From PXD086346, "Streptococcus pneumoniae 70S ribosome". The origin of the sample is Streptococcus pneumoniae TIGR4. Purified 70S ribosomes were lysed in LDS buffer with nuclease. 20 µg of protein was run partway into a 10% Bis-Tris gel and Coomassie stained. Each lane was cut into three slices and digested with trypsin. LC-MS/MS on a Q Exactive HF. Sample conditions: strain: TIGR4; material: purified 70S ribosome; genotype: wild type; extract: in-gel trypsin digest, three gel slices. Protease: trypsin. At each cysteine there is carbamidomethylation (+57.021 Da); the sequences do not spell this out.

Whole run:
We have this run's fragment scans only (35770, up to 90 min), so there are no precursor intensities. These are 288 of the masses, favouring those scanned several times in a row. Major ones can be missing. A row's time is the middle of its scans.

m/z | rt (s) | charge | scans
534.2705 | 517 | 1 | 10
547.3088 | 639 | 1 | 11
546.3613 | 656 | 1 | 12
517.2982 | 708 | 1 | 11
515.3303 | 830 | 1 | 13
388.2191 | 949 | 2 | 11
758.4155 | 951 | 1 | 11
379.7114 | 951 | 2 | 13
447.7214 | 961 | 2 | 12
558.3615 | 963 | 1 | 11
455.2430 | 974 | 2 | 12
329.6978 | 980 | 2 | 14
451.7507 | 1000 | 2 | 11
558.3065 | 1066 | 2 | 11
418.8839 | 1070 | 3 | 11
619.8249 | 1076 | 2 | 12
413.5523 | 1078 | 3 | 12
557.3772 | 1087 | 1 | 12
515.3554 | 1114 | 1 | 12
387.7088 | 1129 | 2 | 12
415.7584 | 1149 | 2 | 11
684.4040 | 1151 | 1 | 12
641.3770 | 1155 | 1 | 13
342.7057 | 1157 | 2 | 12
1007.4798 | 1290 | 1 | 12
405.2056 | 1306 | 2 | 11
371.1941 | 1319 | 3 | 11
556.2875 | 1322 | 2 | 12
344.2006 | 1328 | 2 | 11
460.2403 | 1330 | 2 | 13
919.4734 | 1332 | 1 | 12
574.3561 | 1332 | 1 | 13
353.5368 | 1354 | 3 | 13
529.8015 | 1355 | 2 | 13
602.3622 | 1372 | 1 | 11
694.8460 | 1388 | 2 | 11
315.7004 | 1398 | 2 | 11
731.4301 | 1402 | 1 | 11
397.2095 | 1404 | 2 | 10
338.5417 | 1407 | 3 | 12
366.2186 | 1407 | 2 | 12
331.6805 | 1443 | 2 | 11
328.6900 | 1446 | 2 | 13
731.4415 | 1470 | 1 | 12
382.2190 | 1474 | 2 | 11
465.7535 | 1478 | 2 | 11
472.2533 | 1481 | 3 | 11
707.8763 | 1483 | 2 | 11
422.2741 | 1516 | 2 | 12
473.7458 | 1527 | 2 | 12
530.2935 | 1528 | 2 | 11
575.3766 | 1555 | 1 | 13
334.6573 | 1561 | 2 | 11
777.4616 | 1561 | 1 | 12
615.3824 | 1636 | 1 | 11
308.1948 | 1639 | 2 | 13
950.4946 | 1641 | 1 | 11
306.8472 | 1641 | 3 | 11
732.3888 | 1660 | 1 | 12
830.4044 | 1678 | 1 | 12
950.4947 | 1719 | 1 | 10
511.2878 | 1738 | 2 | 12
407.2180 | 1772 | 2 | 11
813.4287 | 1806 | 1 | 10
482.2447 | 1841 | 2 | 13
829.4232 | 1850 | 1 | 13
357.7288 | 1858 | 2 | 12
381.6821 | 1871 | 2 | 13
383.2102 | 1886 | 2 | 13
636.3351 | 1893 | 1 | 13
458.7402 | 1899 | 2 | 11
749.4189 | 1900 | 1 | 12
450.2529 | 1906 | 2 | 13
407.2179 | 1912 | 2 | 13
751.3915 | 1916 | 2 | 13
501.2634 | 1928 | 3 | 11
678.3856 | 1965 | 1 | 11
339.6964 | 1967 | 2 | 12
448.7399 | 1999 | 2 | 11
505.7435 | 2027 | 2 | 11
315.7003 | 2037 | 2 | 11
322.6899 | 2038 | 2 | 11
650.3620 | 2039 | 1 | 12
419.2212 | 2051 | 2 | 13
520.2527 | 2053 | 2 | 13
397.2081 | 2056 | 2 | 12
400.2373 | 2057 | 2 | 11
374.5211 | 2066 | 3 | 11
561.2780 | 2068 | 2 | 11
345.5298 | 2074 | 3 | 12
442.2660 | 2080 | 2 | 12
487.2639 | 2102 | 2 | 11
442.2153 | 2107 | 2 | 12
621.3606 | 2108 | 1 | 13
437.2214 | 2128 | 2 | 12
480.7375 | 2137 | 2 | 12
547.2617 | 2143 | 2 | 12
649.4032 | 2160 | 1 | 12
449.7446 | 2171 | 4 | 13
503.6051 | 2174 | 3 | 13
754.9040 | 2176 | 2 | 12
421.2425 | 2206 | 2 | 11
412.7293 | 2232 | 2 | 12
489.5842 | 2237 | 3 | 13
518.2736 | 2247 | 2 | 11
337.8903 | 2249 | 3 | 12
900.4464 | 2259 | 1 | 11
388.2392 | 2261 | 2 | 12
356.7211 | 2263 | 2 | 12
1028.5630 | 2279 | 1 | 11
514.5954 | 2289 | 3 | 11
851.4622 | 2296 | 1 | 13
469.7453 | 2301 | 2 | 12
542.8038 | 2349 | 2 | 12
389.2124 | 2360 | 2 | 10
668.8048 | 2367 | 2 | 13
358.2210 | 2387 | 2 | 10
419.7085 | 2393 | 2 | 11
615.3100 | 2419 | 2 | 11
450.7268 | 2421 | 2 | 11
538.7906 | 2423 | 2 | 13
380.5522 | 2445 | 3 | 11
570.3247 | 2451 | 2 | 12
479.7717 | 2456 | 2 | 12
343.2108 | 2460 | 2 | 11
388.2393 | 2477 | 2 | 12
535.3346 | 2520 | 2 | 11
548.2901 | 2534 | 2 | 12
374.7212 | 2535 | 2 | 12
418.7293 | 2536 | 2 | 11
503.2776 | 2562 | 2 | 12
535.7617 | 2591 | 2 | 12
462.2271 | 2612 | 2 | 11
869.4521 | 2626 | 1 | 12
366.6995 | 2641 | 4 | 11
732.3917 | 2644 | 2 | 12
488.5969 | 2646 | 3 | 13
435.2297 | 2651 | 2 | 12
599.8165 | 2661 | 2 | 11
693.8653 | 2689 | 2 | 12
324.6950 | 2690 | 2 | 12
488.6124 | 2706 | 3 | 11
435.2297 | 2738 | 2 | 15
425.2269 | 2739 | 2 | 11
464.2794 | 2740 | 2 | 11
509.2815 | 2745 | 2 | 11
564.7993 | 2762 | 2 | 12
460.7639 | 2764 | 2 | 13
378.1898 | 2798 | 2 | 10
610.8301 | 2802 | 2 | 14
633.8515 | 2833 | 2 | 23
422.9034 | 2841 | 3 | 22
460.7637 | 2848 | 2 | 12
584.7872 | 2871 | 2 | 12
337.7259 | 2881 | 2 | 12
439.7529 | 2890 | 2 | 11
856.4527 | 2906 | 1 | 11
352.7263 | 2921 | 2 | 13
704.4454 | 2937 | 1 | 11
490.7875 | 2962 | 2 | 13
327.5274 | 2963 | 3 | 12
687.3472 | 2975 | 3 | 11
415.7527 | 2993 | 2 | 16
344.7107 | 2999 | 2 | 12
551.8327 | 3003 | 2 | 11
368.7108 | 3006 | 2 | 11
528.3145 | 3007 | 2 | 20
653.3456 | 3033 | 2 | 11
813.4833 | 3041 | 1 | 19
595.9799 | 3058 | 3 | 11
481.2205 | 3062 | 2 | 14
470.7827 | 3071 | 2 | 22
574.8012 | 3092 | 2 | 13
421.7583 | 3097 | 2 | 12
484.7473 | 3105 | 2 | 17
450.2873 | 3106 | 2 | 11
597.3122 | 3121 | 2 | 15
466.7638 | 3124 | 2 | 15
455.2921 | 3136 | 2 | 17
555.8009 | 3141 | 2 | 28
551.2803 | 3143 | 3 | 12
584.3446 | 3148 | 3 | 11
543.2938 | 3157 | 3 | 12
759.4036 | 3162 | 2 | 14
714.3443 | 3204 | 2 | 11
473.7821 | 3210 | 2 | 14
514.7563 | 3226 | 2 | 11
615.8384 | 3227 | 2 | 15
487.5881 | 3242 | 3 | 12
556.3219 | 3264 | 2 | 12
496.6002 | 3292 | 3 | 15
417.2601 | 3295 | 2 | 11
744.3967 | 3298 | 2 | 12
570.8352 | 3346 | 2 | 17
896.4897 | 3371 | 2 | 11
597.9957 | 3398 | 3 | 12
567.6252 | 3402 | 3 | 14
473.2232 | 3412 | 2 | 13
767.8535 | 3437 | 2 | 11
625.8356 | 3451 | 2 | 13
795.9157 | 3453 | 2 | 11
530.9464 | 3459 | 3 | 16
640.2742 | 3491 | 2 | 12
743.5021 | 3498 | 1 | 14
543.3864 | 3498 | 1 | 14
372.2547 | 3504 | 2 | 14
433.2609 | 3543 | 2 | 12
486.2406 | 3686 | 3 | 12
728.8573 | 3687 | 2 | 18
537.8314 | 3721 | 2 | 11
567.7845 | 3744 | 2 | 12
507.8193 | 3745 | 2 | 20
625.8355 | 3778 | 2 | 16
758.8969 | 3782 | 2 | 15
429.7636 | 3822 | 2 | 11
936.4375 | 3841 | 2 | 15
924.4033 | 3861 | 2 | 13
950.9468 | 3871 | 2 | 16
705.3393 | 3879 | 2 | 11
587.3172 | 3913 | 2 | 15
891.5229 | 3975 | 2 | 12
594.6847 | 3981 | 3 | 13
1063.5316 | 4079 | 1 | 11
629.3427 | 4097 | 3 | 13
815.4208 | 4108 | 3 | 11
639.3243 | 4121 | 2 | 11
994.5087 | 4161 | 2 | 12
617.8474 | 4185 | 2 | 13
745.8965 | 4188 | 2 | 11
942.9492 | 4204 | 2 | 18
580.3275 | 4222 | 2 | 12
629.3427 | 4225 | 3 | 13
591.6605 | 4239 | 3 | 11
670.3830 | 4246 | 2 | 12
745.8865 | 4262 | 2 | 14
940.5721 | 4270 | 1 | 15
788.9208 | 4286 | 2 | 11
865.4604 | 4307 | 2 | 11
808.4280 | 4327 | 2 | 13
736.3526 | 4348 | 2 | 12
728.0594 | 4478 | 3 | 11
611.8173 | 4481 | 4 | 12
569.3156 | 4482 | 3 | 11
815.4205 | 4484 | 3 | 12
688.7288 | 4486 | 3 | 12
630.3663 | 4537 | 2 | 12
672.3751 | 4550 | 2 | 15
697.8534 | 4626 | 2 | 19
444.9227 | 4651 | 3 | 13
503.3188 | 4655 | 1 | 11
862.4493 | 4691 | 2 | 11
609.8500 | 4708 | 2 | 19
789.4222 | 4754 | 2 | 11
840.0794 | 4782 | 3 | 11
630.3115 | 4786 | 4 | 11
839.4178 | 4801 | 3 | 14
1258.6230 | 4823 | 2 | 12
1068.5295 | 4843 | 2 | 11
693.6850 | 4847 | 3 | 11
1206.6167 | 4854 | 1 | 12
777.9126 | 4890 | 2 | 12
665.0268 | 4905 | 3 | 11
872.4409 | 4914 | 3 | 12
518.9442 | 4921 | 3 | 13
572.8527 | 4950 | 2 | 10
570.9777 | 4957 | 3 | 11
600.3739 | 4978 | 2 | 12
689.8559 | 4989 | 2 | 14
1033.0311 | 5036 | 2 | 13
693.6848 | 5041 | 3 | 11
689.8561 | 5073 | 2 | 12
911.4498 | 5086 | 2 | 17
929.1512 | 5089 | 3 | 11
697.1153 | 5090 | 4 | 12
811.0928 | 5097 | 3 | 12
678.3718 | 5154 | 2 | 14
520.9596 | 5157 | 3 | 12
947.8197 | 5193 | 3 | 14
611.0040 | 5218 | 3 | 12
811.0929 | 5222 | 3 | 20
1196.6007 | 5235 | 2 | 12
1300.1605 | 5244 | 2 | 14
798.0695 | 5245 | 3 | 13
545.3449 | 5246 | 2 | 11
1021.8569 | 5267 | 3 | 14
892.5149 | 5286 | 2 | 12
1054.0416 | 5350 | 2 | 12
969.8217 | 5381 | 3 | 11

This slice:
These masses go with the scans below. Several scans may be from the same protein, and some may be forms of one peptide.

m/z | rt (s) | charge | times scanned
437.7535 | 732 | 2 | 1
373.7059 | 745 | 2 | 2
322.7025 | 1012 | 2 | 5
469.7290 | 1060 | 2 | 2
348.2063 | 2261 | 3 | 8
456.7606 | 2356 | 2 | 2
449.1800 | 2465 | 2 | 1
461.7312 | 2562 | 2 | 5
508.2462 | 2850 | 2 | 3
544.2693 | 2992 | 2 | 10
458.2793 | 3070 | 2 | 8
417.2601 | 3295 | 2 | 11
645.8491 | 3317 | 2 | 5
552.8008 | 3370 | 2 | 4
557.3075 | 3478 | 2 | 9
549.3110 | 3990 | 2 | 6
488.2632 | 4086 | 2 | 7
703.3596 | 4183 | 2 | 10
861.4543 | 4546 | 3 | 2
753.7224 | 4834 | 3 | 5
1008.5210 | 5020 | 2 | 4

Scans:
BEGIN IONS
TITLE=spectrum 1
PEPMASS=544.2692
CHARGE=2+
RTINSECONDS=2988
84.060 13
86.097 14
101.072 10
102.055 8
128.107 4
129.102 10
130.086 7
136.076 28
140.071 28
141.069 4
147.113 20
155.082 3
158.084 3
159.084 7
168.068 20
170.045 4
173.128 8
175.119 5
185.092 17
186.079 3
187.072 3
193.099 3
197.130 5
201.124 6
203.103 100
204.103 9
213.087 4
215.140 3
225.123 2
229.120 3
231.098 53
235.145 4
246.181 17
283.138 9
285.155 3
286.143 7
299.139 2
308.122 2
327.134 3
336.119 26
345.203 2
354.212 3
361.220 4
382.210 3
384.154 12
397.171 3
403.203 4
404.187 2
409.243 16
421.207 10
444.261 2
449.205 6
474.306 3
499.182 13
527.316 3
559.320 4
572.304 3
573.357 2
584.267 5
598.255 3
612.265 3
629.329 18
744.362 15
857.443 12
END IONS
Possible sequences:
#1 TELDGYYVK (confidence 99%)
Peaks accounted for: 147.113: y1; 246.181: y2; 409.243: y3; 572.304: y4; 629.329: y5; 744.362: y6; 857.443: y7; 231.098: b2; 129.102: y1-H2O; 130.086: y1-NH3; 213.087: b2-H2O; 203.103: a2; 201.124: internal LD-CO; 229.120: internal LD; 299.139: internal YY-CO; 327.134: internal YY; 336.119: internal DGY; 384.154: internal GYY; 449.205: internal LDGY; 499.182: internal DGYY; 86.097: immonium L/I; 102.055: immonium E; 136.076: immonium Y

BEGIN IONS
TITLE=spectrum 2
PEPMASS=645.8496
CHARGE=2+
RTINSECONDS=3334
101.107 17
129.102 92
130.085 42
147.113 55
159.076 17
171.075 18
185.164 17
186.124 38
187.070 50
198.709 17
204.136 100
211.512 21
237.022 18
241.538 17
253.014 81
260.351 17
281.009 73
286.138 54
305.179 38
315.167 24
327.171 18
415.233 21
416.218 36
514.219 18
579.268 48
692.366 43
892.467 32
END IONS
Possible sequences:
#1 GEVISIIGSSGSGK (confidence 99%)
Peaks accounted for: 147.113: y1; 204.136: y2; 579.268: y7; 692.366: y8; 892.467: y10; 187.070: b2; 286.138: b3; 129.102: y1-H2O; 130.085: y1-NH3; 186.124: y2-H2O; 159.076: a2; 101.107: immonium K

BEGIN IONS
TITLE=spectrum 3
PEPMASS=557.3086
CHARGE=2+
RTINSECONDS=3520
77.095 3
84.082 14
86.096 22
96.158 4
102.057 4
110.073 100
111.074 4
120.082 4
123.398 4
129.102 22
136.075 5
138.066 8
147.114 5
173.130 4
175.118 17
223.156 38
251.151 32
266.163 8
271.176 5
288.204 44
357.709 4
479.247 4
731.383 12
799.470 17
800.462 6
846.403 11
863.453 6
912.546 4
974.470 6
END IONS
Possible sequences:
#1 HLSLIM(+15.99)DIR (confidence 90%)
Peaks accounted for: 175.118: y1; 288.204: y2; 863.453: y7; 251.151: b2; 271.176: y2-NH3; 799.470: y7-CH4SO; 912.546: y8-CH4SO; 223.156: a2; 86.096: immonium L/I; 110.073: immonium H; 111.074: immonium H 13C

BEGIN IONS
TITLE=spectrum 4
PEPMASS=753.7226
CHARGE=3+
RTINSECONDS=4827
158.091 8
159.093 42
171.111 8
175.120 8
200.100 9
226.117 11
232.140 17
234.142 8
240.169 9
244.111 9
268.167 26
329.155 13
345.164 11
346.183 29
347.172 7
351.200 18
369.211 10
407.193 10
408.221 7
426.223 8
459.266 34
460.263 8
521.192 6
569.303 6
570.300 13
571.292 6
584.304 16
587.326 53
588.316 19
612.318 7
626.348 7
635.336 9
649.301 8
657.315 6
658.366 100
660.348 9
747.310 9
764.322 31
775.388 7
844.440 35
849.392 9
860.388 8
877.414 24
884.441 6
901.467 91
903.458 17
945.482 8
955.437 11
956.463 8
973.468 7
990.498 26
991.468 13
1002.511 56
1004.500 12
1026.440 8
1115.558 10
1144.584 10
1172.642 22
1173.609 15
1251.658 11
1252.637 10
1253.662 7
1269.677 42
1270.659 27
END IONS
Possible sequences:
#1 DKYGANDILPGLTGWAQINGR (confidence 99%)
Peaks accounted for: 175.120: y1; 232.140: y2; 346.183: y3; 459.266: y4; 587.326: y5; 658.366: y6; 844.440: y7; 901.467: y8; 1002.511: y9; 1269.677: y12; 635.336: y12 2+; 407.193: b3; 649.301: b6; 764.322: b7; 877.414: b8; 990.498: b9; 1144.584: b11; 158.091: y1-NH3; 329.155: y3-NH3; 570.300: y5-NH3; 884.441: y8-NH3; 1251.658: y12-H2O; 1252.637: y12-NH3; 226.117: b2-H2O; 860.388: b8-NH3; 973.468: b9-NH3; 171.111: internal GL; 244.111: internal GW; 268.167: internal LPG; 369.211: internal PGLT; 612.318: internal PGLTGW; 159.093: immonium W

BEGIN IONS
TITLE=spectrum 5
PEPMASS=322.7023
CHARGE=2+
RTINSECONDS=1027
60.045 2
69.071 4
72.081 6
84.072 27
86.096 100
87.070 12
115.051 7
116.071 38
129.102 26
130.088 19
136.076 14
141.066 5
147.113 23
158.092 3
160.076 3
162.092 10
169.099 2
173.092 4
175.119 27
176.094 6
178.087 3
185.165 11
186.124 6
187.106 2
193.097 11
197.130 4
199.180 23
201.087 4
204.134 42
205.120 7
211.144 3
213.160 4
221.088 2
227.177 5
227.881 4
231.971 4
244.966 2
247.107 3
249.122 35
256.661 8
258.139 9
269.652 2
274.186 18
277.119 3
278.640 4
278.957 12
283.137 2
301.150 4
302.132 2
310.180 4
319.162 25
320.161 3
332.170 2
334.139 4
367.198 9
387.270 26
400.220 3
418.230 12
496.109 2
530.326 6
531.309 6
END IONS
Possible sequences: unknown

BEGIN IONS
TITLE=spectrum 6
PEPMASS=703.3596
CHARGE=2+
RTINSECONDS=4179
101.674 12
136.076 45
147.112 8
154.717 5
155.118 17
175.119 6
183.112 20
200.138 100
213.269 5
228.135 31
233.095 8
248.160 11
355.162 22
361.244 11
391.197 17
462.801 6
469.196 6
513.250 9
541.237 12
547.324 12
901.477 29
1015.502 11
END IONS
Possible sequences:
#1 NLYNPEQWITK (confidence 99%)
Peaks accounted for: 147.112: y1; 248.160: y2; 361.244: y3; 547.324: y4; 901.477: y7; 228.135: b2; 391.197: b3; 200.138: a2; 355.162: internal PEQ; 541.237: internal PEQW; 136.076: immonium Y

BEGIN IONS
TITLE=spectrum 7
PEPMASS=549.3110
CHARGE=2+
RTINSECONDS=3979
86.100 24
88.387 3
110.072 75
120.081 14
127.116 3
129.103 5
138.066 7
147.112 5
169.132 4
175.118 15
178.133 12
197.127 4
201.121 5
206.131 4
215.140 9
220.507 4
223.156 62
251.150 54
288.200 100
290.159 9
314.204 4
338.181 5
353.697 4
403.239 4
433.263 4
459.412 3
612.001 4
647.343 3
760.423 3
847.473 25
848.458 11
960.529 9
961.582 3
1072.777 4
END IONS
Compared with scan 3, the neutral mass is about 16.00 Da lighter. Recurring here: scan 3's b2, y1 and y2. Moved by the same mass: scan 3's y7 to 847.473.
Possible sequences:
#1 HLSLIMDIR (confidence 99%)
Peaks accounted for: 175.118: y1; 288.200: y2; 647.343: y5; 847.473: y7; 251.150: b2; 338.181: b3; 433.263: b4-H2O; 223.156: a2; 201.121: internal LS; 314.204: internal LSL; 110.072: immonium H

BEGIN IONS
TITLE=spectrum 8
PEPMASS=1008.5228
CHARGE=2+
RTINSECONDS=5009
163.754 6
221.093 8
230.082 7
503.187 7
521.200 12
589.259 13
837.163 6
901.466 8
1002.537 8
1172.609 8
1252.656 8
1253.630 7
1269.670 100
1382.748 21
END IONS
Relative to scan 4, this peptide measures about 243.11 Da lighter. Recurring here: scan 4's y8 and y12. Moved by the same mass: that scan's b7 to 521.200 (b5 here).
Possible sequences:
#1 YGANDILPGLTGWAQINGR (confidence 90%)
Peaks accounted for: 901.466: y8; 1269.670: y12; 1382.748: y13; 221.093: b2; 521.200: b5; 1172.609: b12; 1252.656: y12-NH3; 503.187: b5-H2O

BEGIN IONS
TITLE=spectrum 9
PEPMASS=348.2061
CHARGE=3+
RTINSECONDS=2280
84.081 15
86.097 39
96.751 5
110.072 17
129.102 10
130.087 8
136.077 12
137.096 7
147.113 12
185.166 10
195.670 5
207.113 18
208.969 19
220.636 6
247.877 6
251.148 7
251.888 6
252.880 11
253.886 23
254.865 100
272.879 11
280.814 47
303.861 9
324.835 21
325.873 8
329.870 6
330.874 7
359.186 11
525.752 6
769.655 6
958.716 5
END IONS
Possible sequences: no reliable match

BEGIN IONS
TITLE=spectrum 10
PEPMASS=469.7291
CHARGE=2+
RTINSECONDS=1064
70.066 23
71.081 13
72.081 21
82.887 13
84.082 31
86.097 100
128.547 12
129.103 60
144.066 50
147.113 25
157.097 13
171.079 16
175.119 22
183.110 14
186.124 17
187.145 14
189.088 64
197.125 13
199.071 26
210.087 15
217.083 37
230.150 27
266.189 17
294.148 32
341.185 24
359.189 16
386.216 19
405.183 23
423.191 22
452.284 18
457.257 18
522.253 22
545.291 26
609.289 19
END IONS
Possible sequences:
#1 DTLSVEM(+15.99)K (confidence 99%)
Peaks accounted for: 147.113: y1; 294.148: y2; 423.191: y3; 522.253: y4; 609.289: y5; 217.083: b2; 129.103: y1-H2O; 230.150: y2-CH4SO; 405.183: y3-H2O; 545.291: y5-CH4SO; 199.071: b2-H2O; 189.088: a2; 72.081: immonium V; 84.082: immonium K-NH3; 86.097: immonium L/I

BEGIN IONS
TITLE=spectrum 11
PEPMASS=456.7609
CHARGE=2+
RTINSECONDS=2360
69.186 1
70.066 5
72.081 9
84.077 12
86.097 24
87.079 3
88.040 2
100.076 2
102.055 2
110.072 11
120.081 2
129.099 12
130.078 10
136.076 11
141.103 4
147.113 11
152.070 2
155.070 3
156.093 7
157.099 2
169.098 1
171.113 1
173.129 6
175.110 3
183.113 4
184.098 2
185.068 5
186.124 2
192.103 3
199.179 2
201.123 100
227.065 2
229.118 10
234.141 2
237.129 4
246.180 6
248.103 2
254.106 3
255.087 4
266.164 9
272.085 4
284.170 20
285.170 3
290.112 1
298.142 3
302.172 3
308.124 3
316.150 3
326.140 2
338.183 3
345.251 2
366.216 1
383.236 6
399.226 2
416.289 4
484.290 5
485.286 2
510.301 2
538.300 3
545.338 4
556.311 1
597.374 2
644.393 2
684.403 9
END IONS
Possible sequences:
#1 DISLTVHK (confidence 99%)
Peaks accounted for: 147.113: y1; 284.170: y2; 383.236: y3; 484.290: y4; 597.374: y5; 684.403: y6; 229.118: b2; 316.150: b3; 366.216: y3-NH3; 298.142: b3-H2O; 88.040: a1; 201.123: a2; 302.172: internal SLT; 338.183: internal TVH; 72.081: immonium V; 86.097: immonium L/I; 110.072: immonium H

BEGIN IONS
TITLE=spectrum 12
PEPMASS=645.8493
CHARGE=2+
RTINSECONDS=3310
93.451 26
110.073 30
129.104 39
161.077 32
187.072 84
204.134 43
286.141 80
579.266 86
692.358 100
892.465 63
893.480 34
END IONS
Same precursor as scan 2 and at about the same time. The peaks in common include scan 2's b2, b3, y2, y7, y8 and y10.
Possible sequences:
#1 GEVISIIGSSGSGK (confidence 90%)
Peaks accounted for: 204.134: y2; 579.266: y7; 692.358: y8; 892.465: y10; 187.072: b2; 286.141: b3

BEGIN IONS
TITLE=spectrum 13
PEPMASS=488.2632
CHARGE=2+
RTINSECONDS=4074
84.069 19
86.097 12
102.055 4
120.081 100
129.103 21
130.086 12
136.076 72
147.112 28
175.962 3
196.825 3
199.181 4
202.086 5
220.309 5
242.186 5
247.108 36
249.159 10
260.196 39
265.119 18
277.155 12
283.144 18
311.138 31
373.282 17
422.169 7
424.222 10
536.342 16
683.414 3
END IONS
Possible sequences:
#1 EYFYILK (confidence 99%)
Peaks accounted for: 147.112: y1; 260.196: y2; 373.282: y3; 536.342: y4; 683.414: y5; 129.103: y1-H2O; 130.086: y1-NH3; 242.186: y2-H2O; 422.169: b3-H2O; 102.055: a1; 265.119: a2; 249.159: internal YI-CO; 277.155: internal YI; 283.144: internal YF-CO; 311.138: internal YF; 424.222: internal FYI; 86.097: immonium L/I; 120.081: immonium F; 136.076: immonium Y

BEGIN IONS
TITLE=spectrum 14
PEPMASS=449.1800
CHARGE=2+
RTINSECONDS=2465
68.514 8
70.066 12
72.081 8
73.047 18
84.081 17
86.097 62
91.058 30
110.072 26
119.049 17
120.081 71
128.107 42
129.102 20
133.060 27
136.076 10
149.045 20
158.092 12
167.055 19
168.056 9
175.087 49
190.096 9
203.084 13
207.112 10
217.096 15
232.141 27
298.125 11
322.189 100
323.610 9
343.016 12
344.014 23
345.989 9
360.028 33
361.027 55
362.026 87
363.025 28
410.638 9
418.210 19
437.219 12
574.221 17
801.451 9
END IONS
Possible sequences:
#1 EGNCDFR (confidence 85%)
Peaks accounted for: 322.189: y2; 437.219: y3; 158.092: y1-NH3; 120.081: immonium F

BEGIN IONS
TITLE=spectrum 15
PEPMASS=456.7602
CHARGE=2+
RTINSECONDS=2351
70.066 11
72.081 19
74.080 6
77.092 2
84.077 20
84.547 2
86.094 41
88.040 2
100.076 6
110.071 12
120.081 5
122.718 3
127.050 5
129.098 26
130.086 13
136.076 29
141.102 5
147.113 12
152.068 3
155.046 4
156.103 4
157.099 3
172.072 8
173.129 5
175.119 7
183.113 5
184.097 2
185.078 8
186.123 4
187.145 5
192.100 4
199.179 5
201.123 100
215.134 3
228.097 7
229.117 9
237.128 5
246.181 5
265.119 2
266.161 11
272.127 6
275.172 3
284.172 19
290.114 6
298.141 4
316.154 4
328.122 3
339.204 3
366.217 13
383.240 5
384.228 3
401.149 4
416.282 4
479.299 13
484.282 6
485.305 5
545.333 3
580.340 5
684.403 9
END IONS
The same precursor as scan 11 and at about the same time. The peaks in common include that scan's b2, b3, y1, y2, y3, y4 and y6.
Possible sequences:
#1 DISLTVHK (confidence 99%)
Peaks accounted for: 147.113: y1; 284.172: y2; 383.240: y3; 484.282: y4; 684.403: y6; 229.117: b2; 316.154: b3; 130.086: y1-NH3; 266.161: y2-H2O; 366.217: y3-NH3; 580.340: y5-NH3; 298.141: b3-H2O; 88.040: a1; 201.123: a2; 72.081: immonium V; 86.094: immonium L/I; 110.071: immonium H

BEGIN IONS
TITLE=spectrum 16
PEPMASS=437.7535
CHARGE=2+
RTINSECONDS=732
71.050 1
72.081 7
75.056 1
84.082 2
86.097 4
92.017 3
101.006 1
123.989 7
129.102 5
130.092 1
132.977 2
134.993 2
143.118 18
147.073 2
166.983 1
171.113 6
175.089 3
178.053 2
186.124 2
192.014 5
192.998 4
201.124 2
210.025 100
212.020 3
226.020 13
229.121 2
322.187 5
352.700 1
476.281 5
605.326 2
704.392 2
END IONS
Possible sequences:
#1 GIVEGSGKK (confidence 90%)
Peaks accounted for: 476.281: y5; 605.326: y6; 704.392: y7; 352.700: y7 2+; 171.113: b2; 129.102: y1-H2O; 143.118: a2; 72.081: immonium V; 84.082: immonium K-NH3; 86.097: immonium L/I

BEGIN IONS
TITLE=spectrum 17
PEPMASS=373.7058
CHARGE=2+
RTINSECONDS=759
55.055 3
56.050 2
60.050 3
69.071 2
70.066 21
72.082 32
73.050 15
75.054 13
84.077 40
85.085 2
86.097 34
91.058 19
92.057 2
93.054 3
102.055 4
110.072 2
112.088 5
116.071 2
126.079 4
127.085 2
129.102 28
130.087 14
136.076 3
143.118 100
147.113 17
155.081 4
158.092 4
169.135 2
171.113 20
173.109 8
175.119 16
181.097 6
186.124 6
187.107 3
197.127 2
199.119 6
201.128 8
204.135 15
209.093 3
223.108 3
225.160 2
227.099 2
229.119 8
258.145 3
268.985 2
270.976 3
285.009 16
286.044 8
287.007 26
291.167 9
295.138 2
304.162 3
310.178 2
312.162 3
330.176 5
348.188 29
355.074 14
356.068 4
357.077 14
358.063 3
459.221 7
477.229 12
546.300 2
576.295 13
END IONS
Relative to scan 16, the neutral mass is about 128.10 Da lighter. The peaks in common include that scan's b2. Moved by the same mass: that scan's y5 to 348.188 (y4 here), y6 to 477.229 (y5 here), y7 to 576.295 (y6 here).
Possible sequences:
#1 GIVEGSGK (confidence 99%)
Peaks accounted for: 147.113: y1; 204.135: y2; 291.167: y3; 348.188: y4; 477.229: y5; 576.295: y6; 171.113: b2; 129.102: y1-H2O; 130.087: y1-NH3; 186.124: y2-H2O; 187.107: y2-NH3; 330.176: y4-H2O; 459.221: y5-H2O; 143.118: a2; 229.119: internal VE; 72.082: immonium V; 86.097: immonium L/I; 102.055: immonium E

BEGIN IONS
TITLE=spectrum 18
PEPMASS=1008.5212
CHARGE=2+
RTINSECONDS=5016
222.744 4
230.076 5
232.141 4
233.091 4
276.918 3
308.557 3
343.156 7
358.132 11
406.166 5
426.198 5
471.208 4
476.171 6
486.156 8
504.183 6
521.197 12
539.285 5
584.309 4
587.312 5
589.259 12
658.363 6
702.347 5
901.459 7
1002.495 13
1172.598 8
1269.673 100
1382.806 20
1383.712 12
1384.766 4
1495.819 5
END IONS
The same precursor as scan 8 and at about the same time. The peaks in common include that scan's b5, b12 and y12.
Possible sequences:
#1 YGANDILPGLTGWAQINGR (confidence 90%)
Peaks accounted for: 232.141: y2; 658.363: y6; 1002.495: y9; 1269.673: y12; 1495.819: y14; 406.166: b4; 521.197: b5; 901.459: b9; 1172.598: b12; 230.076: internal ND

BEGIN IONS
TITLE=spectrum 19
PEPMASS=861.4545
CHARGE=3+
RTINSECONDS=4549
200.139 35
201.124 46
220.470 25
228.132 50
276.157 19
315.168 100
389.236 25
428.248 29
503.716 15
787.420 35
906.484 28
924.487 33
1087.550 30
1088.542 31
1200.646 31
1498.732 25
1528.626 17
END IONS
Possible sequences:
#1 SINLLETPTDGQILYHGQNVLEK (confidence 90%)
Peaks accounted for: 276.157: y2; 389.236: y3; 787.420: y7; 924.487: y8; 1087.550: y9; 1200.646: y10; 906.484: y16 2+; 201.124: b2; 315.168: b3; 428.248: b4; 1088.542: b20-H2O 2+; 200.139: internal IN-CO; 228.132: internal IN

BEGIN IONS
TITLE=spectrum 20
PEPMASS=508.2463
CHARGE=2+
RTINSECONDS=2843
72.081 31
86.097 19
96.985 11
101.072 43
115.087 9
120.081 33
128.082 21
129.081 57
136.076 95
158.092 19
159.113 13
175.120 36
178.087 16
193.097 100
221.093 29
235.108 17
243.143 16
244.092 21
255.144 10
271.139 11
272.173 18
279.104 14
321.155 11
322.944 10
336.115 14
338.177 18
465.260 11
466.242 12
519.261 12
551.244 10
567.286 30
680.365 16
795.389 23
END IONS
Possible sequences:
#1 GYDLTQYR (confidence 99%)
Peaks accounted for: 175.120: y1; 338.177: y2; 466.242: y3; 567.286: y4; 680.365: y5; 795.389: y6; 221.093: b2; 336.115: b3; 158.092: y1-NH3; 321.155: y2-NH3; 193.097: a2; 86.097: immonium L/I; 136.076: immonium Y

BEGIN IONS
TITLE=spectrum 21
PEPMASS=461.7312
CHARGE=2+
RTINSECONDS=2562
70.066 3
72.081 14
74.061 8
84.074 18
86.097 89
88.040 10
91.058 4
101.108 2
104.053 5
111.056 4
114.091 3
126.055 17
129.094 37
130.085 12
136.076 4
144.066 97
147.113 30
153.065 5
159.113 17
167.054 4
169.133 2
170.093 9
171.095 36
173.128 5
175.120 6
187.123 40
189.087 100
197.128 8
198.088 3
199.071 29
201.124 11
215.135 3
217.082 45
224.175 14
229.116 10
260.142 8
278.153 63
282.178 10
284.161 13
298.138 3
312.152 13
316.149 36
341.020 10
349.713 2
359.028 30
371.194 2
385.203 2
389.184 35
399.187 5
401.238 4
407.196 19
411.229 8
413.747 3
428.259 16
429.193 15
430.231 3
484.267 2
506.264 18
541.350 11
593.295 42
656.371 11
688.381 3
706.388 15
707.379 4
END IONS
Relative to scan 10, this peptide measures about 16.00 Da lighter. The peaks in common include scan 10's b2 and y1. Moved by the same mass: that scan's y2 to 278.153, y3 to 407.196, y4 to 506.264, y5 to 593.295.
Possible sequences:
#1 DTLSVEMK (confidence 99%)
Peaks accounted for: 147.113: y1; 278.153: y2; 407.196: y3; 506.264: y4; 593.295: y5; 217.082: b2; 130.085: y1-NH3; 260.142: y2-H2O; 389.184: y3-H2O; 199.071: b2-H2O; 312.152: b3-H2O; 399.187: b4-H2O; 88.040: a1; 189.087: a2; 173.128: internal LS-CO; 201.124: internal LS; 298.138: internal SVE-H2O; 316.149: internal SVE; 401.238: internal TLSV; 72.081: immonium V; 74.061: immonium T; 86.097: immonium L/I; 101.108: immonium K; 104.053: immonium M

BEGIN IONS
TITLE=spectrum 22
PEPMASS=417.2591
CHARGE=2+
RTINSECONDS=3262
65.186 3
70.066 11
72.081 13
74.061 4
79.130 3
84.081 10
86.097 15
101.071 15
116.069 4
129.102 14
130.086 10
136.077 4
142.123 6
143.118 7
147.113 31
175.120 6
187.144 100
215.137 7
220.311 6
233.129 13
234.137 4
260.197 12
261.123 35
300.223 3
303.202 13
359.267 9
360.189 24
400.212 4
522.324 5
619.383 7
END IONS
Possible sequences:
#1 TIPYVLK (confidence 98%)
Peaks accounted for: 147.113: y1; 260.197: y2; 359.267: y3; 522.324: y4; 619.383: y5; 215.137: b2; 129.102: y1-H2O; 130.086: y1-NH3; 74.061: a1; 187.144: a2; 233.129: internal PY-CO; 261.123: internal PY; 360.189: internal PYV; 70.066: immonium P; 72.081: immonium V; 84.081: immonium K-NH3; 86.097: immonium L/I; 136.077: immonium Y

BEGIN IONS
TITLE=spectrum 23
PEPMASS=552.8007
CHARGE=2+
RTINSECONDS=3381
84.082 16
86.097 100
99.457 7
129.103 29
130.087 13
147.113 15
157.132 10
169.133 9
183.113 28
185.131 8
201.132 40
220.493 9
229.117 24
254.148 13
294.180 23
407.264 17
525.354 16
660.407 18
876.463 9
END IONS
Possible sequences:
#1 LDSEGPVIFK (confidence 99%)
Peaks accounted for: 147.113: y1; 294.180: y2; 407.264: y3; 660.407: y6; 229.117: b2; 129.103: y1-H2O; 130.087: y1-NH3; 254.148: internal GPV; 84.082: immonium K-NH3; 86.097: immonium L/I

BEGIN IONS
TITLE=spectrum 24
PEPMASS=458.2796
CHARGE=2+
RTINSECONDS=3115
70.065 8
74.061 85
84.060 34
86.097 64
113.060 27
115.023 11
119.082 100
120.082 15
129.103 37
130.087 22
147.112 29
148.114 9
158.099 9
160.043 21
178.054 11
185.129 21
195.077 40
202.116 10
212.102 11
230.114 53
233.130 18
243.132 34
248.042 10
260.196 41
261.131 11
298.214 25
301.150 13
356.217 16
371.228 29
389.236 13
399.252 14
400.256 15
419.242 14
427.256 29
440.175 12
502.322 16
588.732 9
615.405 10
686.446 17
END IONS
Possible sequences:
#1 TQAILEIK (confidence 99%)
Peaks accounted for: 147.112: y1; 260.196: y2; 389.236: y3; 502.322: y4; 615.405: y5; 686.446: y6; 230.114: b2; 301.150: b3; 129.103: y1-H2O; 130.087: y1-NH3; 371.228: y3-H2O; 212.102: b2-H2O; 74.061: a1; 202.116: a2; 185.129: internal AI; 243.132: internal LE; 298.214: internal AIL; 356.217: internal ILE; 427.256: internal AILE; 86.097: immonium L/I; 148.114: y1 13C

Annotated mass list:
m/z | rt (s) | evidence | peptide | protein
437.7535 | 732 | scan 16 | GIVEGSGKK | cps4E
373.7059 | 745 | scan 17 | GIVEGSGK | cps4E
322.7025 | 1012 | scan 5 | not assigned | -
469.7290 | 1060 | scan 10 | DTLSVEM(+15.99)K | cps4E
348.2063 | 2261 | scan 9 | not assigned | -
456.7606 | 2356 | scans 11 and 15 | DISLTVHK | Amino acid ABC transporter, ATP-binding protein (A0A0H2UNL6)
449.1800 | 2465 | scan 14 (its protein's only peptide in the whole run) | EGNCDFR | Accessory secretory protein Asp2 (A0A0H2URA6) (rests on one peptide)
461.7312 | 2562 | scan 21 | DTLSVEMK | cps4E
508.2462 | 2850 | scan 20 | GYDLTQYR | Amino acid ABC transporter, ATP-binding protein (A0A0H2UNL6)
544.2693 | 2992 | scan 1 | TELDGYYVK | cps4E
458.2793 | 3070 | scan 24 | TQAILEIK | Amino acid ABC transporter, ATP-binding protein (A0A0H2UNL6)
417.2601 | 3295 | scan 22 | TIPYVLK | cps4E
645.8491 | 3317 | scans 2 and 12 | GEVISIIGSSGSGK | Amino acid ABC transporter, ATP-binding protein (A0A0H2UNL6)
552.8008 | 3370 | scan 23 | LDSEGPVIFK | cps4E
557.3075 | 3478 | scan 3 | HLSLIM(+15.99)DIR | cps4E
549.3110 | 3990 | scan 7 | HLSLIMDIR | cps4E
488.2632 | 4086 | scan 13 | EYFYILK | cps4E
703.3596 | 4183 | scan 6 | NLYNPEQWITK | cps4E
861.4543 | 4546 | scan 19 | SINLLETPTDGQILYHGQNVLEK | Amino acid ABC transporter, ATP-binding protein (A0A0H2UNL6)
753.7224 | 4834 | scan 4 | DKYGANDILPGLTGWAQINGR | cps4E
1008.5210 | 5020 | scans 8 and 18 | YGANDILPGLTGWAQINGR | cps4E

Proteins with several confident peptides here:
- Scans 1, 3, 4, 6, 7, 8, 10, 13, 16, 17, 18, 21, 22 and 23: 11 peptides of Capsular polysaccharide biosynthesis protein Cps4E (cps4E, A0A0H2UNI5). These scans cover residues 47-56, 65-71, 87-97, 141-187, 192-198 and 201-209 of its 211 residues.
- Scans 2, 11, 12, 15, 19, 20 and 24: 5 peptides of Amino acid ABC transporter, ATP-binding protein (SP_0452, A0A0H2UNL6). These scans cover residues 2-9, 23-44 and 50-80 of its 246 residues.